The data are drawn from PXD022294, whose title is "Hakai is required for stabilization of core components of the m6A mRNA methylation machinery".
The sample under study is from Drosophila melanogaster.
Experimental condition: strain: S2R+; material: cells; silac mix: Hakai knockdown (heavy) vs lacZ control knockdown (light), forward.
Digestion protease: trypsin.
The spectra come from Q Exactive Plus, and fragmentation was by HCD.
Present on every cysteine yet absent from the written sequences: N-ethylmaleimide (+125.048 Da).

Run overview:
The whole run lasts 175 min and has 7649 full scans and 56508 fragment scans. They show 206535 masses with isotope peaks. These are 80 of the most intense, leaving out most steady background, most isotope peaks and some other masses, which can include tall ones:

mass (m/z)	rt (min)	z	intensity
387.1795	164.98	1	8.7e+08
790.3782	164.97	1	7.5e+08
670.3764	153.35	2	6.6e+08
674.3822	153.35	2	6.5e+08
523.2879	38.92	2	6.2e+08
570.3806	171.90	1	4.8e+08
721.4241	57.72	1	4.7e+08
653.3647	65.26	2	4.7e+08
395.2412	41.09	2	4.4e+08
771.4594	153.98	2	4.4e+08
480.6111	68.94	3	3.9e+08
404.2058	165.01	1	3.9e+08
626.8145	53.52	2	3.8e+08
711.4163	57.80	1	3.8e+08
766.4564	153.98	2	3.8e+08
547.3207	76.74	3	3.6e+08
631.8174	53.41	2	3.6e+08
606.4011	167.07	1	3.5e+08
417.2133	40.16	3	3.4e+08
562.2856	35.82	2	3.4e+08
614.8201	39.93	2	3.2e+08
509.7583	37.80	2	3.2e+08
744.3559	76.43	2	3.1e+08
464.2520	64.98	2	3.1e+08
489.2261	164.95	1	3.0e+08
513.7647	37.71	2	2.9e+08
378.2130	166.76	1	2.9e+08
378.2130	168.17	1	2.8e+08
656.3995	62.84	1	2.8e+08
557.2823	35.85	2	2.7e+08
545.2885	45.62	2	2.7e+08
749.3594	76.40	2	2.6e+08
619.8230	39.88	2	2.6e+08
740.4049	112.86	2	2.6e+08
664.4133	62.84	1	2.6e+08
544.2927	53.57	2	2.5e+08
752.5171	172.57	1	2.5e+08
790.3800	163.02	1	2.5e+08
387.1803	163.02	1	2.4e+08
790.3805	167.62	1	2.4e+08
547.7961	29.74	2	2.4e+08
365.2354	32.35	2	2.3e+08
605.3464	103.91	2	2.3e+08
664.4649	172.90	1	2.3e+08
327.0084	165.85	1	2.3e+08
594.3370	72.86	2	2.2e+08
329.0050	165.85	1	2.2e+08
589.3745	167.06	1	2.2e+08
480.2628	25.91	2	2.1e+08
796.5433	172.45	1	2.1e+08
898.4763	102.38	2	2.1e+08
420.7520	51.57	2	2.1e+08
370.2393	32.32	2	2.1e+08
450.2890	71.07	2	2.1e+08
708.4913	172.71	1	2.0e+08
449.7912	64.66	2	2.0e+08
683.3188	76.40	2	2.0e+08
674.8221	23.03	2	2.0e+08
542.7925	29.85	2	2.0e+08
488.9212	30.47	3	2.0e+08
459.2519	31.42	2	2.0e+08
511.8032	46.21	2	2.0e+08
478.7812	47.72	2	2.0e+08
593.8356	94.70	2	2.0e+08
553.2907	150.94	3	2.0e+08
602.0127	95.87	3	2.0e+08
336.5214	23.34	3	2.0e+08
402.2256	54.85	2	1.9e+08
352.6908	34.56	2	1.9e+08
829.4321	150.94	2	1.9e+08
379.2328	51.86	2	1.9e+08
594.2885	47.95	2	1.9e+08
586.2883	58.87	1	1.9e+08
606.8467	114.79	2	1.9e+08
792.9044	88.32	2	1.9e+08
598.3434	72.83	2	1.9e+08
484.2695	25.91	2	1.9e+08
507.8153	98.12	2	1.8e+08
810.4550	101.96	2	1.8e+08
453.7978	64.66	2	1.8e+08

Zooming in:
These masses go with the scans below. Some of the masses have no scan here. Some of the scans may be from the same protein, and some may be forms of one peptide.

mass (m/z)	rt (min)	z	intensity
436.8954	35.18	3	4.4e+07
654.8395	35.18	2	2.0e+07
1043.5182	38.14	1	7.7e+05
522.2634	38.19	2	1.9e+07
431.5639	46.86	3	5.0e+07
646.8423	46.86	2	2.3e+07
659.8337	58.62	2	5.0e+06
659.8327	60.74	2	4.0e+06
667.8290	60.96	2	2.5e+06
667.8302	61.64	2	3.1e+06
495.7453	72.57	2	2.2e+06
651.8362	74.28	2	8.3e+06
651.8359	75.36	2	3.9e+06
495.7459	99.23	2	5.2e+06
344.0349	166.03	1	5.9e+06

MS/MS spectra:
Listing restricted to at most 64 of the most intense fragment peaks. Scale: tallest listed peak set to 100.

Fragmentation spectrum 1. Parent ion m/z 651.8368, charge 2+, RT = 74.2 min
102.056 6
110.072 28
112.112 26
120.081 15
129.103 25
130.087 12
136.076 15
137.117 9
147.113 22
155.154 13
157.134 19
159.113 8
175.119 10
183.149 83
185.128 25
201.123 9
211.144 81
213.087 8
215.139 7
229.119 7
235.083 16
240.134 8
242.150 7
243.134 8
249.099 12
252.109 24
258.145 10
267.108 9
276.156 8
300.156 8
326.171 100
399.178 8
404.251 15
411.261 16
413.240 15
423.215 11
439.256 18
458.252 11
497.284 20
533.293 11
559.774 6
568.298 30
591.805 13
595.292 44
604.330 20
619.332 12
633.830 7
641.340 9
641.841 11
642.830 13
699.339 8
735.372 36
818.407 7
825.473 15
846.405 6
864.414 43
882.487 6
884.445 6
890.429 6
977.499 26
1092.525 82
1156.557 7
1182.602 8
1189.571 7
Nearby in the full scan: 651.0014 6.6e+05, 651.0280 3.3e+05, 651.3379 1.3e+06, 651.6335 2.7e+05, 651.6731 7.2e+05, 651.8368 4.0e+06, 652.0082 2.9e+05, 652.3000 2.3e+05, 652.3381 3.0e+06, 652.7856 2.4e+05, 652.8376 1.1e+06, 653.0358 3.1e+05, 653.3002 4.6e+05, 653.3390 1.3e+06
Candidates: none found

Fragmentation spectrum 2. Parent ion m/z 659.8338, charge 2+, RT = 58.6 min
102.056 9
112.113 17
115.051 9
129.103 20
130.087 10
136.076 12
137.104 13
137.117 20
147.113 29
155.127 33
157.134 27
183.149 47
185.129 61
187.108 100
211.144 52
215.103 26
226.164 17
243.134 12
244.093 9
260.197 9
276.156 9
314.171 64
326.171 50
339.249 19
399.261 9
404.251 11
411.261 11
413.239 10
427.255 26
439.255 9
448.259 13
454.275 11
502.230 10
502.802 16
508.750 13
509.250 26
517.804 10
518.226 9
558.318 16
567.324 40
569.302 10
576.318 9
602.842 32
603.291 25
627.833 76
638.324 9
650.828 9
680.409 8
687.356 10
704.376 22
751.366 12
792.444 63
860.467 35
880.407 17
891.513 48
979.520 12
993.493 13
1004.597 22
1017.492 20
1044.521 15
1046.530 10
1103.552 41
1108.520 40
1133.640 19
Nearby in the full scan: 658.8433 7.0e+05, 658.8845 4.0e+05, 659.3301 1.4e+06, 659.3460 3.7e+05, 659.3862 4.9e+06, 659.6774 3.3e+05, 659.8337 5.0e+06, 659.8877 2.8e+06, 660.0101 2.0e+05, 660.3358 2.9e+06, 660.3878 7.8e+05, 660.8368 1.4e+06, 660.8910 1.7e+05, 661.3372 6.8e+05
Candidates: no confident match

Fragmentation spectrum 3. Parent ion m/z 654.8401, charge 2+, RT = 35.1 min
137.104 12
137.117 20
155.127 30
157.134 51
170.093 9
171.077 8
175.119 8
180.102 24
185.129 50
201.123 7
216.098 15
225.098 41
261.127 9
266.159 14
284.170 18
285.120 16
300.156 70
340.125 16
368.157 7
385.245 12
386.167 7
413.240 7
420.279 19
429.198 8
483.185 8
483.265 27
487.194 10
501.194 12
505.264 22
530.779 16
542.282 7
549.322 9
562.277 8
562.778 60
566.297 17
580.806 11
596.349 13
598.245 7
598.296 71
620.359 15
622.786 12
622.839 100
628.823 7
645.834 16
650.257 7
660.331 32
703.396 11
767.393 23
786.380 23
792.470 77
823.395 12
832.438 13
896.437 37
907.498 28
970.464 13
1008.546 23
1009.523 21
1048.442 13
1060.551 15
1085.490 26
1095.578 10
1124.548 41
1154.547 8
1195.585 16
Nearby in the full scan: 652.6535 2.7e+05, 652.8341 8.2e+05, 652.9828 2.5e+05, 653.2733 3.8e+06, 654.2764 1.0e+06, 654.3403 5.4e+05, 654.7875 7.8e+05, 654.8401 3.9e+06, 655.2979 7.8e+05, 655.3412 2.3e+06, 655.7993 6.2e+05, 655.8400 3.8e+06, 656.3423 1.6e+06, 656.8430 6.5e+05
Candidates:
1. IADLEM(ox)AEK(+8)EK(+8) [99%]
Marked peaks:
155.127  y1
284.170  y2
420.279  y3
549.322  y4
620.359  y5
767.393  y6
896.437  y7
1009.523  y8
505.264  y8++
1124.548  y9
562.778  y9++
1195.585  y10
598.296  y10++
185.129  b2
300.156  b3
413.240  b4
542.282  b5
1154.547  b10
137.117  y1-H2O
266.159  y2-H2O
703.396  y6-CH4SO
832.438  y7-CH4SO
1060.551  y9-CH4SO
530.779  y9-CH4SO++
566.297  y10-CH4SO++
157.134  a2
385.245  a4
622.839  prec-CH4SO++
645.834  prec-H2O++
429.198  int(ADLE)

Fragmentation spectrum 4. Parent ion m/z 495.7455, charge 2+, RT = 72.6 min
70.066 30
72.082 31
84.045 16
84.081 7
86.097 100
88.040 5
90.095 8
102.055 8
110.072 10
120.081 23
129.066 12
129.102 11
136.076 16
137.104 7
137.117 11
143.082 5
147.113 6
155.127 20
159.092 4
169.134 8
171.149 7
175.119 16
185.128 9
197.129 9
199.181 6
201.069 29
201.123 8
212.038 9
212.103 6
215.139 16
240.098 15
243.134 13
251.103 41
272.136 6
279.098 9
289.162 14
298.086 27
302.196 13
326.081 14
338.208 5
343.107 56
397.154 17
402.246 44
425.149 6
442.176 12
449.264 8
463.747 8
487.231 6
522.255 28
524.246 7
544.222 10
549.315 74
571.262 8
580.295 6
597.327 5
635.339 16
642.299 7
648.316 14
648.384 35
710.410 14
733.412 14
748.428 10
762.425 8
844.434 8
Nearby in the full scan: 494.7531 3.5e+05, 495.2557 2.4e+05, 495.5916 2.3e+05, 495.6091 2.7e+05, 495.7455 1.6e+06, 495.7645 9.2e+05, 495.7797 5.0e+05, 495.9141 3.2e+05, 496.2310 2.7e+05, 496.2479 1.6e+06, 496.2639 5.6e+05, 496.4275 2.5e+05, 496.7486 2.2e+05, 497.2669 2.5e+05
Candidates:
1. CNVFINR [99%]
Marked peaks:
175.119  y1
289.162  y2
402.246  y3
549.315  y4
648.384  y5
762.425  y6
343.107  b2
442.176  b3
272.136  y2-NH3
326.081  b2-NH3
425.149  b3-NH3
201.069  a1
487.231  prec-NH3++
72.082  Imm-V
86.097  Imm-L/I
120.081  Imm-F
Likely interfering peptide: HAYAAGAPVYFYR/3 at m/z 495.92, with b6 571.262, b7 642.299, y4 648.316, y6 844.434

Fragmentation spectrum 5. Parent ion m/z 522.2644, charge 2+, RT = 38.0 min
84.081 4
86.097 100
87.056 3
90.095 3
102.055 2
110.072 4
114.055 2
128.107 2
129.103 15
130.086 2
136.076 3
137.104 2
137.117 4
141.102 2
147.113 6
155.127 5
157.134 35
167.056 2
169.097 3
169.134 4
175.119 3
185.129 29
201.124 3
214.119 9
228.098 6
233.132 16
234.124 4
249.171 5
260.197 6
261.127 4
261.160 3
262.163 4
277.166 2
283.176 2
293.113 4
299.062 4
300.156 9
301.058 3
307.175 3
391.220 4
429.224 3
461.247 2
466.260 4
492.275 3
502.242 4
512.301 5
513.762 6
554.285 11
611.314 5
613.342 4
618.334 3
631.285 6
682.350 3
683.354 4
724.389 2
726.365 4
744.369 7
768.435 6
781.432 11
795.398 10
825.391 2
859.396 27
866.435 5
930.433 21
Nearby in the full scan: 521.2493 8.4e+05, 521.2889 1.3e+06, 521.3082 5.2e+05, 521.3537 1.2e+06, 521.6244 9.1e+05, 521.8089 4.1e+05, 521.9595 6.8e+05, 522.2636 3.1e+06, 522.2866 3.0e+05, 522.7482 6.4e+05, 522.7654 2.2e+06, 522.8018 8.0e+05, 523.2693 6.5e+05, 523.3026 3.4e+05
Against scan 3, this peptide measures about 265.15 Da lighter. Shared peaks include scan 3's b2, b3 and y1. Shifted by that mass: that scan's y6 to 502.242 (y4 here), y7 to 631.285 (y5 here), y8 to 744.369 (y6 here), y9 to 859.396 (y7 here), y10 to 930.433 (y8 here).
Candidates:
1. IADLEM(ox)AEK(+8) [99%]
Marked peaks:
155.127  y1
502.242  y4
631.285  y5
744.369  y6
859.396  y7
930.433  y8
185.129  b2
300.156  b3
137.117  y1-H2O
726.365  y6-H2O
795.398  y7-CH4SO
866.435  y8-CH4SO
157.134  a2
86.097  Imm-L/I
102.055  Imm-E

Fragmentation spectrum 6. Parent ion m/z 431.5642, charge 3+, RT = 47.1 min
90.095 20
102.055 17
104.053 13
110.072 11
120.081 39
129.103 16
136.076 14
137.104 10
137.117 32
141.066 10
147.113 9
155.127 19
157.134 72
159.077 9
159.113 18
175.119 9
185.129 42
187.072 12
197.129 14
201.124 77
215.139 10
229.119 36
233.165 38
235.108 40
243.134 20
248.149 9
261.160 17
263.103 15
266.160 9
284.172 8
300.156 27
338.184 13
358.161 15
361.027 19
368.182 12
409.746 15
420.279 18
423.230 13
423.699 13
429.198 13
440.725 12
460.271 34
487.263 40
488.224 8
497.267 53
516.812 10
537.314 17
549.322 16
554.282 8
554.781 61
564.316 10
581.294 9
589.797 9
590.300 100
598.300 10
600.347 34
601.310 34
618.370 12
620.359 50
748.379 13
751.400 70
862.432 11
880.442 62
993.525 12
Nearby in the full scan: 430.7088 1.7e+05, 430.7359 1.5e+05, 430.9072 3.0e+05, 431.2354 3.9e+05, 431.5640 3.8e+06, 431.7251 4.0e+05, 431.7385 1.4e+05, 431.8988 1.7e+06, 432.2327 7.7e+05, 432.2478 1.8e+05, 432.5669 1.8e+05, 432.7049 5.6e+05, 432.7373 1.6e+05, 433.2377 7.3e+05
Compared with scan 3, the neutral mass is about 15.99 Da lighter. Shared peaks include scan 3's b2, b3, y1, y2, y3, y4 and y5. Shifted by that mass, divided by the ion's charge: that scan's y6 to 751.400, y7 to 880.442, y8 to 993.525, y8++ to 497.267, y9++ to 554.781.
Candidates:
1. IADLEMAEK(+8)EK(+8) [99%]
Marked peaks:
155.127  y1
284.172  y2
420.279  y3
549.322  y4
620.359  y5
751.400  y6
880.442  y7
440.725  y7++
993.525  y8
497.267  y8++
554.781  y9++
590.300  y10++
185.129  b2
300.156  b3
137.117  y1-H2O
266.160  y2-H2O
862.432  y7-H2O
581.294  y10-H2O++
157.134  a2
159.077  int(AD-CO)
187.072  int(AD)
201.124  int(DL-CO)
215.139  int(LE-CO)
229.119  int(DL)
243.134  int(LE)
358.161  int(DLE)
429.198  int(ADLE)
102.055  Imm-E
104.053  Imm-M

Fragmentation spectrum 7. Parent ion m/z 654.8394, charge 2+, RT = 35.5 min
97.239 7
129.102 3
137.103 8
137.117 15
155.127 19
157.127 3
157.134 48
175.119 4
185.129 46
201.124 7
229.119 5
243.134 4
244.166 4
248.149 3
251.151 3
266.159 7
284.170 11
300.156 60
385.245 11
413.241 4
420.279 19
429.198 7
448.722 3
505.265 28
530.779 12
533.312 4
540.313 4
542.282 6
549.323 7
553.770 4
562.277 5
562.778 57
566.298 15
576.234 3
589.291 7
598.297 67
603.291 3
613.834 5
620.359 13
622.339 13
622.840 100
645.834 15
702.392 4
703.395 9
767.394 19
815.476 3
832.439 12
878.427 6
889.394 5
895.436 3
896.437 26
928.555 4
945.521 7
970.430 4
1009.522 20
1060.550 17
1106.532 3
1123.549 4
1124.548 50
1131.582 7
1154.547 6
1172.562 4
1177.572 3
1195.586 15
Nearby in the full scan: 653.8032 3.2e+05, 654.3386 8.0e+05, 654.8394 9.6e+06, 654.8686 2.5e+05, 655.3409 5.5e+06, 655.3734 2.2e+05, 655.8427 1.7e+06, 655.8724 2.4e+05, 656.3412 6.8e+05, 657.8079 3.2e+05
Same precursor as scan 3 and at about the same time. Recurring here: scan 3's y6, y7, y8, y8++, y9, y9++, y10 and y10++.
Candidates:
1. IADLEM(ox)AEK(+8)EK(+8) [99%]
Marked peaks:
155.127  y1
284.170  y2
420.279  y3
549.323  y4
620.359  y5
767.394  y6
896.437  y7
448.722  y7++
1009.522  y8
505.265  y8++
1124.548  y9
562.778  y9++
1195.586  y10
598.297  y10++
185.129  b2
300.156  b3
413.241  b4
542.282  b5
889.394  b8
1154.547  b10
137.117  y1-H2O
266.159  y2-H2O
703.395  y6-CH4SO
832.439  y7-CH4SO
878.427  y7-H2O
945.521  y8-CH4SO
1060.550  y9-CH4SO
1106.532  y9-H2O
530.779  y9-CH4SO++
553.770  y9-H2O++
1131.582  y10-CH4SO
1177.572  y10-H2O
566.298  y10-CH4SO++
589.291  y10-H2O++
157.134  a2
385.245  a4
622.840  prec-CH4SO++
645.834  prec-H2O++
201.124  int(DL-CO)
229.119  int(DL)
243.134  int(LE)
429.198  int(ADLE)

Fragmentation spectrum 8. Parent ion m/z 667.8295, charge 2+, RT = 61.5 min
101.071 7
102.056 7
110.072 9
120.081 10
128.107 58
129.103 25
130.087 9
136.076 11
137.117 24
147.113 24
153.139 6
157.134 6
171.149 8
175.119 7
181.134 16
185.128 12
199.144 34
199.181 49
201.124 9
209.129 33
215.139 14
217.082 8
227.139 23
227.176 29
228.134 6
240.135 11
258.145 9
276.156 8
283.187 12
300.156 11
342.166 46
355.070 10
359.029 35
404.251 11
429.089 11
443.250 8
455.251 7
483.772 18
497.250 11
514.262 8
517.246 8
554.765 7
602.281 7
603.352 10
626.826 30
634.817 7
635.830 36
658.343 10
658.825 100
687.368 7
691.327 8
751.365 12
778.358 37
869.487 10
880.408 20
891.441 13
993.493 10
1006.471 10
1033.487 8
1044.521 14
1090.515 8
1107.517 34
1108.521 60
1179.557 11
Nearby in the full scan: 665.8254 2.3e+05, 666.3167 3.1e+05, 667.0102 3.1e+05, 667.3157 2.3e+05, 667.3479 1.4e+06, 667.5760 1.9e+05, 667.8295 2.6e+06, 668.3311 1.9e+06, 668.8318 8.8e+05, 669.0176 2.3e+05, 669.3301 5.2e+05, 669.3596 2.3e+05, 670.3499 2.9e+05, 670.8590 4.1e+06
Candidates:
1. (ac)-IADLEM(ox)AEKEK [70%]
Marked peaks:
147.113  y1
276.156  y2
404.251  y3
751.365  y6
880.408  y7
993.493  y8
497.250  y8++
1108.521  y9
554.765  y9++
1179.557  y10
227.139  b2
342.166  b3
455.251  b4
129.103  y1-H2O
130.087  y1-NH3
258.145  y2-H2O
687.368  y6-CH4SO
1044.521  y9-CH4SO
1090.515  y9-H2O
209.129  b2-H2O
128.107  a1
199.144  a2
635.830  prec-CH4SO++
658.825  prec-H2O++
300.156  int(ADL)
102.056  Imm-E

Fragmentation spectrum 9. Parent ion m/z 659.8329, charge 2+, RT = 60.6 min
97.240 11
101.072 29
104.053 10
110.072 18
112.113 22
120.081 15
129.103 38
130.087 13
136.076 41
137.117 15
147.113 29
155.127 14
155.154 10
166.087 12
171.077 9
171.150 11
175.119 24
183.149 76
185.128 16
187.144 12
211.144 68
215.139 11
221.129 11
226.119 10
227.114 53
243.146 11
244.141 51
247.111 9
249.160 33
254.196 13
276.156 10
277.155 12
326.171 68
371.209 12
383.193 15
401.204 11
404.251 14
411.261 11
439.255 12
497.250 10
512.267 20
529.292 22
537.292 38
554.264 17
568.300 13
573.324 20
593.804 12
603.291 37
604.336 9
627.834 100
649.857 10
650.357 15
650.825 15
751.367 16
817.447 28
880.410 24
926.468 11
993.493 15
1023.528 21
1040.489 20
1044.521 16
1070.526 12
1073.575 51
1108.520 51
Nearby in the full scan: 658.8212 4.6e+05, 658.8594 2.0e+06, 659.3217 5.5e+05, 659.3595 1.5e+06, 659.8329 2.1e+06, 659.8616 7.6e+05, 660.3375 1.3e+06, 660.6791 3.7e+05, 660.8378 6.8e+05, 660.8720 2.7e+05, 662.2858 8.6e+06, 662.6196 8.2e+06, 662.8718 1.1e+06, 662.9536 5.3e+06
Candidates:
1. (+26)-IADLEM(ox)AEKEK [35%]
Marked peaks:
147.113  y1
276.156  y2
404.251  y3
604.336  y5
751.367  y6
880.410  y7
993.493  y8
497.250  y8++
1108.520  y9
211.144  b2
326.171  b3
439.255  b4
568.300  b5
129.103  y1-H2O
130.087  y1-NH3
1044.521  y9-CH4SO
112.113  a1
183.149  a2
411.261  a4
627.834  prec-CH4SO++
650.825  prec-H2O++
104.053  Imm-M

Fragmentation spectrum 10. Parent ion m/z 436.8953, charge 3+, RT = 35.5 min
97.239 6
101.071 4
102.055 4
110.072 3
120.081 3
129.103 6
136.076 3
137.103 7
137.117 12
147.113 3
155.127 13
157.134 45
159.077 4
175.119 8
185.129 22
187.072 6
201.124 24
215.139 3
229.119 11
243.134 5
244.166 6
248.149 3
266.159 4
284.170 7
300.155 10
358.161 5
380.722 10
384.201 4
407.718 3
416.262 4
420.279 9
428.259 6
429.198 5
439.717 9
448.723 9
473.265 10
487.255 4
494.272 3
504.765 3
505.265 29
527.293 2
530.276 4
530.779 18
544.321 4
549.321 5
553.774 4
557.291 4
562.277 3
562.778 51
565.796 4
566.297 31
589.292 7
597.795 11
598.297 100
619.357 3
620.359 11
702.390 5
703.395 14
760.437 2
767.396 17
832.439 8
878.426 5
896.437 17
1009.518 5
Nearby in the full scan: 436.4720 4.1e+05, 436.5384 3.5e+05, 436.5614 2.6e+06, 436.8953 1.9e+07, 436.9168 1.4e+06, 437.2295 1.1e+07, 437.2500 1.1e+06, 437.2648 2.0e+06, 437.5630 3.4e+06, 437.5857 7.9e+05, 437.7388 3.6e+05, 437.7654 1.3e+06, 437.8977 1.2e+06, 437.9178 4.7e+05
The same neutral mass as scan 7, at another charge and at about the same time. Shared peaks include scan 7's y5, y6, y7, y7++, y8, y8++, y9++ and y10++.
Candidates:
1. IADLEM(ox)AEK(+8)EK(+8) [99%]
Marked peaks:
155.127  y1
284.170  y2
420.279  y3
549.321  y4
620.359  y5
767.396  y6
384.201  y6++
896.437  y7
448.723  y7++
1009.518  y8
505.265  y8++
562.778  y9++
598.297  y10++
185.129  b2
300.155  b3
137.117  y1-H2O
266.159  y2-H2O
703.395  y6-CH4SO
832.439  y7-CH4SO
878.426  y7-H2O
439.717  y7-H2O++
473.265  y8-CH4SO++
530.779  y9-CH4SO++
553.774  y9-H2O++
566.297  y10-CH4SO++
589.292  y10-H2O++
157.134  a2
159.077  int(AD-CO)
187.072  int(AD)
201.124  int(DL-CO)
215.139  int(LE-CO)
229.119  int(DL)
243.134  int(LE)
358.161  int(DLE)
429.198  int(ADLE)
102.055  Imm-E

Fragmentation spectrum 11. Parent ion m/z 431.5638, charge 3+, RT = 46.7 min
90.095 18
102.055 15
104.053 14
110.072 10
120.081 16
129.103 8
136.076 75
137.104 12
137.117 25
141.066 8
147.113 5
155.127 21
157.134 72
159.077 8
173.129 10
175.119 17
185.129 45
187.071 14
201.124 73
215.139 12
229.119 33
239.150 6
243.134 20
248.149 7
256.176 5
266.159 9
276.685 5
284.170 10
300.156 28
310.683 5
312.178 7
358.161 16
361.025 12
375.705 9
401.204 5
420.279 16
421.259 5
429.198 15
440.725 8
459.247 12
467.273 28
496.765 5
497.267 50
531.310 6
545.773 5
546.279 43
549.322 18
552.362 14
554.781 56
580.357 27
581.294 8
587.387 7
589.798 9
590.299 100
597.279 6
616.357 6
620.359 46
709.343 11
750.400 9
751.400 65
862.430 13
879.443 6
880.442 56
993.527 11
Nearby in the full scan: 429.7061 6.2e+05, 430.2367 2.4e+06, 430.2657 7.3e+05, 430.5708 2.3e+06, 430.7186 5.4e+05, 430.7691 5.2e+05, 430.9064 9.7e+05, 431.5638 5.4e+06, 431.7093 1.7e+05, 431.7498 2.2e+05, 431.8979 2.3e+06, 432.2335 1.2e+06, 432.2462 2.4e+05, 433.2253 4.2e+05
The same precursor as scan 6 and at about the same time. Recurring here: scan 6's y5, y6, y7, y7++, y8, y8++, y9++ and y10++.
Candidates:
1. IADLEMAEK(+8)EK(+8) [99%]
Marked peaks:
155.127  y1
284.170  y2
420.279  y3
549.322  y4
620.359  y5
310.683  y5++
751.400  y6
880.442  y7
440.725  y7++
993.527  y8
497.267  y8++
554.781  y9++
590.299  y10++
185.129  b2
300.156  b3
137.117  y1-H2O
266.159  y2-H2O
531.310  y4-H2O
862.430  y7-H2O
545.773  y9-H2O++
581.294  y10-H2O++
157.134  a2
159.077  int(AD-CO)
187.071  int(AD)
201.124  int(DL-CO)
215.139  int(LE-CO)
229.119  int(DL)
243.134  int(LE)
358.161  int(DLE)
429.198  int(ADLE)
102.055  Imm-E
104.053  Imm-M

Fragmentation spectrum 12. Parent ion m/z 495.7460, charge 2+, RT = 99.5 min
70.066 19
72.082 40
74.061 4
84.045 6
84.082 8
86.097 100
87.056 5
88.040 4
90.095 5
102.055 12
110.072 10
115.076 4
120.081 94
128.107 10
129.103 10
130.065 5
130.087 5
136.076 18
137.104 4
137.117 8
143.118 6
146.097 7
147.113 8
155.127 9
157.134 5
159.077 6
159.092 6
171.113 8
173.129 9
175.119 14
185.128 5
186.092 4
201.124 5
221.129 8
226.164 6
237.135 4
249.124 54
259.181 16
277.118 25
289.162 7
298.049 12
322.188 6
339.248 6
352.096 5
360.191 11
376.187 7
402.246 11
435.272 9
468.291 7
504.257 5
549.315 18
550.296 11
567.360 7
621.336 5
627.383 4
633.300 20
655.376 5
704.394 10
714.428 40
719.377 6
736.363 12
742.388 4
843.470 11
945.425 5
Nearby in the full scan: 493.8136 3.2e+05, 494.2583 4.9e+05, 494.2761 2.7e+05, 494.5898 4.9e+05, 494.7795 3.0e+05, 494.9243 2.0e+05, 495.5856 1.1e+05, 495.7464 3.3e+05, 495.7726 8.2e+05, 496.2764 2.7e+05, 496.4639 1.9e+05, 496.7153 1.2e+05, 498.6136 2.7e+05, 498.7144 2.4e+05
Same precursor as scan 4, but 27 min later. The peaks in common include scan 4's y1, y2, y3 and y4.
Candidates:
1. CNVFINR [95%]
Marked peaks:
175.119  y1
289.162  y2
402.246  y3
549.315  y4
72.082  Imm-V
86.097  Imm-L/I
87.056  Imm-N
120.081  Imm-F

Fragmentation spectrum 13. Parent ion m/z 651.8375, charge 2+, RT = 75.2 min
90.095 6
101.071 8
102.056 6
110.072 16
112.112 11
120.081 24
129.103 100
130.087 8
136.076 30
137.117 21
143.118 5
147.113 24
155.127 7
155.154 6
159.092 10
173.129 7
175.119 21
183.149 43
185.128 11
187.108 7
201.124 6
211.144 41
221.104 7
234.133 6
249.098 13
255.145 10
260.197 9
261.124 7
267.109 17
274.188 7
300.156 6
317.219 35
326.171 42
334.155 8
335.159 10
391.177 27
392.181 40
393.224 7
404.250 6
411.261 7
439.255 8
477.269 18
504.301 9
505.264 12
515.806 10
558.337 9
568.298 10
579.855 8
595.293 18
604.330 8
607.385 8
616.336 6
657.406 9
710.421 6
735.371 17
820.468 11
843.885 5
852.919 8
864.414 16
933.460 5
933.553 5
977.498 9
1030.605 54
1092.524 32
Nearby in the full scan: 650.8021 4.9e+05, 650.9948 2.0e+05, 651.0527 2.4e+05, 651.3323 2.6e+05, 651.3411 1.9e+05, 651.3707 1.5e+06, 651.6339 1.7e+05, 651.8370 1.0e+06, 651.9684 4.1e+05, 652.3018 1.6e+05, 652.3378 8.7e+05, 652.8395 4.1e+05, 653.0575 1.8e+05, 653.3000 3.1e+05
Candidates:
1. (+26)-IADLEMAEKEK [30%]
Marked peaks:
147.113  y1
404.250  y3
604.330  y5
735.371  y6
864.414  y7
977.498  y8
1092.524  y9
211.144  b2
326.171  b3
439.255  b4
568.298  b5
129.103  y1-H2O
130.087  y1-NH3
112.112  a1
183.149  a2
411.261  a4
300.156  int(ADL)
102.056  Imm-E

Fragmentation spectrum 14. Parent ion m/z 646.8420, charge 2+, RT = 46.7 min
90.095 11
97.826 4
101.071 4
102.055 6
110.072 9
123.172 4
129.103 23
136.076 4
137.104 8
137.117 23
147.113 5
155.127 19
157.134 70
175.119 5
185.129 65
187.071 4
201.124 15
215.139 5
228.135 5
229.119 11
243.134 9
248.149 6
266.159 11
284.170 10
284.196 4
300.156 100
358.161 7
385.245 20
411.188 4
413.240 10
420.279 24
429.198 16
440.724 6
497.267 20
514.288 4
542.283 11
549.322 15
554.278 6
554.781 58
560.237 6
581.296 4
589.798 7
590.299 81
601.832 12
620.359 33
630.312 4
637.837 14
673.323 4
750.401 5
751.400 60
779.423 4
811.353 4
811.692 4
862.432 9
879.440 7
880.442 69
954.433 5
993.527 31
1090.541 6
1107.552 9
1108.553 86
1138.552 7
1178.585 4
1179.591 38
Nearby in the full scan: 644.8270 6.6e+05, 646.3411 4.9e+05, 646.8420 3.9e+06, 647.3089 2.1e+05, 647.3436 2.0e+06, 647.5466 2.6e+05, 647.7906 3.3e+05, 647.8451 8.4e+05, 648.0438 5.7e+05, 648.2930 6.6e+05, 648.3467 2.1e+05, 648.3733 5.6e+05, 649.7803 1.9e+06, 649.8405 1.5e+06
Same neutral mass as scan 11, in a different charge state and at about the same time. Shared peaks include scan 11's y5, y6, y7, y7++, y8, y8++, y9++ and y10++.
Candidates:
1. IADLEMAEK(+8)EK(+8) [99%]
Marked peaks:
155.127  y1
284.170  y2
420.279  y3
549.322  y4
620.359  y5
751.400  y6
880.442  y7
440.724  y7++
993.527  y8
497.267  y8++
1108.553  y9
554.781  y9++
1179.591  y10
590.299  y10++
185.129  b2
300.156  b3
413.240  b4
542.283  b5
673.323  b6
1138.552  b10
137.117  y1-H2O
266.159  y2-H2O
862.432  y7-H2O
1090.541  y9-H2O
581.296  y10-H2O++
157.134  a2
385.245  a4
514.288  a5
637.837  prec-H2O++
187.071  int(AD)
201.124  int(DL-CO)
215.139  int(LE-CO)
229.119  int(DL)
243.134  int(LE)
358.161  int(DLE)
429.198  int(ADLE)
102.055  Imm-E

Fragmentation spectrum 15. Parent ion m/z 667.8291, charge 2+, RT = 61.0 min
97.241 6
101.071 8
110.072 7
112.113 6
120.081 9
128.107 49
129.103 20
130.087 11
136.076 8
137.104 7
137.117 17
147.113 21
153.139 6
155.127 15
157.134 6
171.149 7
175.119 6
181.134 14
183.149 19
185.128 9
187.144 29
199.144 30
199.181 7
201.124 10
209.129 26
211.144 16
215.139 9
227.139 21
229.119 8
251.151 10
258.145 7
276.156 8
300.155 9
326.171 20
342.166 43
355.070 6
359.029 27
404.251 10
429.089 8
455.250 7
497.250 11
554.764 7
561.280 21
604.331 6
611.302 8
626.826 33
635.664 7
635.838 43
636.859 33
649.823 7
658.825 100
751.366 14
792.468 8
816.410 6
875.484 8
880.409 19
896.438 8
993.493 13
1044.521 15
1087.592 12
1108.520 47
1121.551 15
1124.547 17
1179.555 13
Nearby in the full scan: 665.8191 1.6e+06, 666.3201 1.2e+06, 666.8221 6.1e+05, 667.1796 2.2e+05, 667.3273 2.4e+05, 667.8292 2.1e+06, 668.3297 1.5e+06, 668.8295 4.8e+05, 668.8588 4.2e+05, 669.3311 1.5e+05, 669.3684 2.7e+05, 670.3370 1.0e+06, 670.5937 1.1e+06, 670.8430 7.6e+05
Candidates:
1. (ac)-IADLEM(ox)AEKEK [80%]
Marked peaks:
147.113  y1
276.156  y2
404.251  y3
604.331  y5
751.366  y6
880.409  y7
993.493  y8
497.250  y8++
1108.520  y9
554.764  y9++
1179.555  y10
227.139  b2
342.166  b3
455.250  b4
129.103  y1-H2O
130.087  y1-NH3
258.145  y2-H2O
816.410  y7-CH4SO
1044.521  y9-CH4SO
209.129  b2-H2O
1124.547  b10-CH4SO
128.107  a1
199.144  a2
658.825  prec-H2O++
201.124  int(DL-CO)
229.119  int(DL)
300.155  int(ADL)

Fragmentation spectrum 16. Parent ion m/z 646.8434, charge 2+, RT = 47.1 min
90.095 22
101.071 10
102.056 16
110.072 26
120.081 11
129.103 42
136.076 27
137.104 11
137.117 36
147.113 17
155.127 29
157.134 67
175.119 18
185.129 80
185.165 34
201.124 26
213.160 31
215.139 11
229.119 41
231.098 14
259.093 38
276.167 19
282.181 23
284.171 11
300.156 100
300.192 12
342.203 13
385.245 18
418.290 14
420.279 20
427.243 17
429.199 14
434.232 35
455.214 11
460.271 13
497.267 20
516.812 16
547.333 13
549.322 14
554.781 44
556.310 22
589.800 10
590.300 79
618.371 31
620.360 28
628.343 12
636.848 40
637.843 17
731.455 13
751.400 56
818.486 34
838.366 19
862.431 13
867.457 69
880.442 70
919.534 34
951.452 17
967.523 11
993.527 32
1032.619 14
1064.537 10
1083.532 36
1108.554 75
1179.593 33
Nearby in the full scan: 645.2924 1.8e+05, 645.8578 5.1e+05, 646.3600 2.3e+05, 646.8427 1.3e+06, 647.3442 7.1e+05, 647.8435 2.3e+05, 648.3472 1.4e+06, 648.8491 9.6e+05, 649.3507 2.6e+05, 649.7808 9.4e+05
Same neutral mass as scan 6, in a different charge state and at about the same time. Shared peaks include that scan's y4, y5, y6, y7, y8, y8++, y9++ and y10++.
Candidates:
1. IADLEMAEK(+8)EK(+8) [99%]
Marked peaks:
155.127  y1
284.171  y2
420.279  y3
549.322  y4
620.360  y5
751.400  y6
880.442  y7
993.527  y8
497.267  y8++
1108.554  y9
554.781  y9++
1179.593  y10
590.300  y10++
185.129  b2
300.156  b3
137.117  y1-H2O
862.431  y7-H2O
157.134  a2
637.843  prec-H2O++
201.124  int(DL-CO)
229.119  int(DL)
429.199  int(ADLE)
102.056  Imm-E

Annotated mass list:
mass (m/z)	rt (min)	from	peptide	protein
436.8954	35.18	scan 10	IADLEM(ox)AEK(+8)EK(+8)	CCT2
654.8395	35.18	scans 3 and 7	IADLEM(ox)AEK(+8)EK(+8)	CCT2
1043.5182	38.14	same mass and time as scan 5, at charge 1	IADLEM(ox)AEK(+8)	CCT2
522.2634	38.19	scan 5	IADLEM(ox)AEK(+8)	CCT2
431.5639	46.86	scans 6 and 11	IADLEMAEK(+8)EK(+8)	CCT2
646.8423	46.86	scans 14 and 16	IADLEMAEK(+8)EK(+8)	CCT2
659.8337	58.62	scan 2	unlabelled	-
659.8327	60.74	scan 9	(+26)-IADLEM(ox)AEKEK (only a guess)	CCT2, if the peptide is right
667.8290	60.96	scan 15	(ac)-IADLEM(ox)AEKEK (uncertain)	CCT2, if the peptide is right
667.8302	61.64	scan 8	(ac)-IADLEM(ox)AEKEK (uncertain)	CCT2, if the peptide is right
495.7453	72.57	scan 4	CNVFINR	CCT2
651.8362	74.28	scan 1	unlabelled	-
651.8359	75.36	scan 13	(+26)-IADLEMAEKEK (only a guess)	CCT2, if the peptide is right
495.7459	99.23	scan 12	CNVFINR	CCT2
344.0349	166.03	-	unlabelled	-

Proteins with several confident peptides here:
- Scans 3, 4, 5, 6, 7, 10, 11, 12, 14 and 16: 3 peptides of T-complex protein 1 subunit beta (CCT2, Q9W392). These scans cover residues 264-274 and 287-293 of its 535 residues. Scans 8, 9, 13 and 15 may belong here too.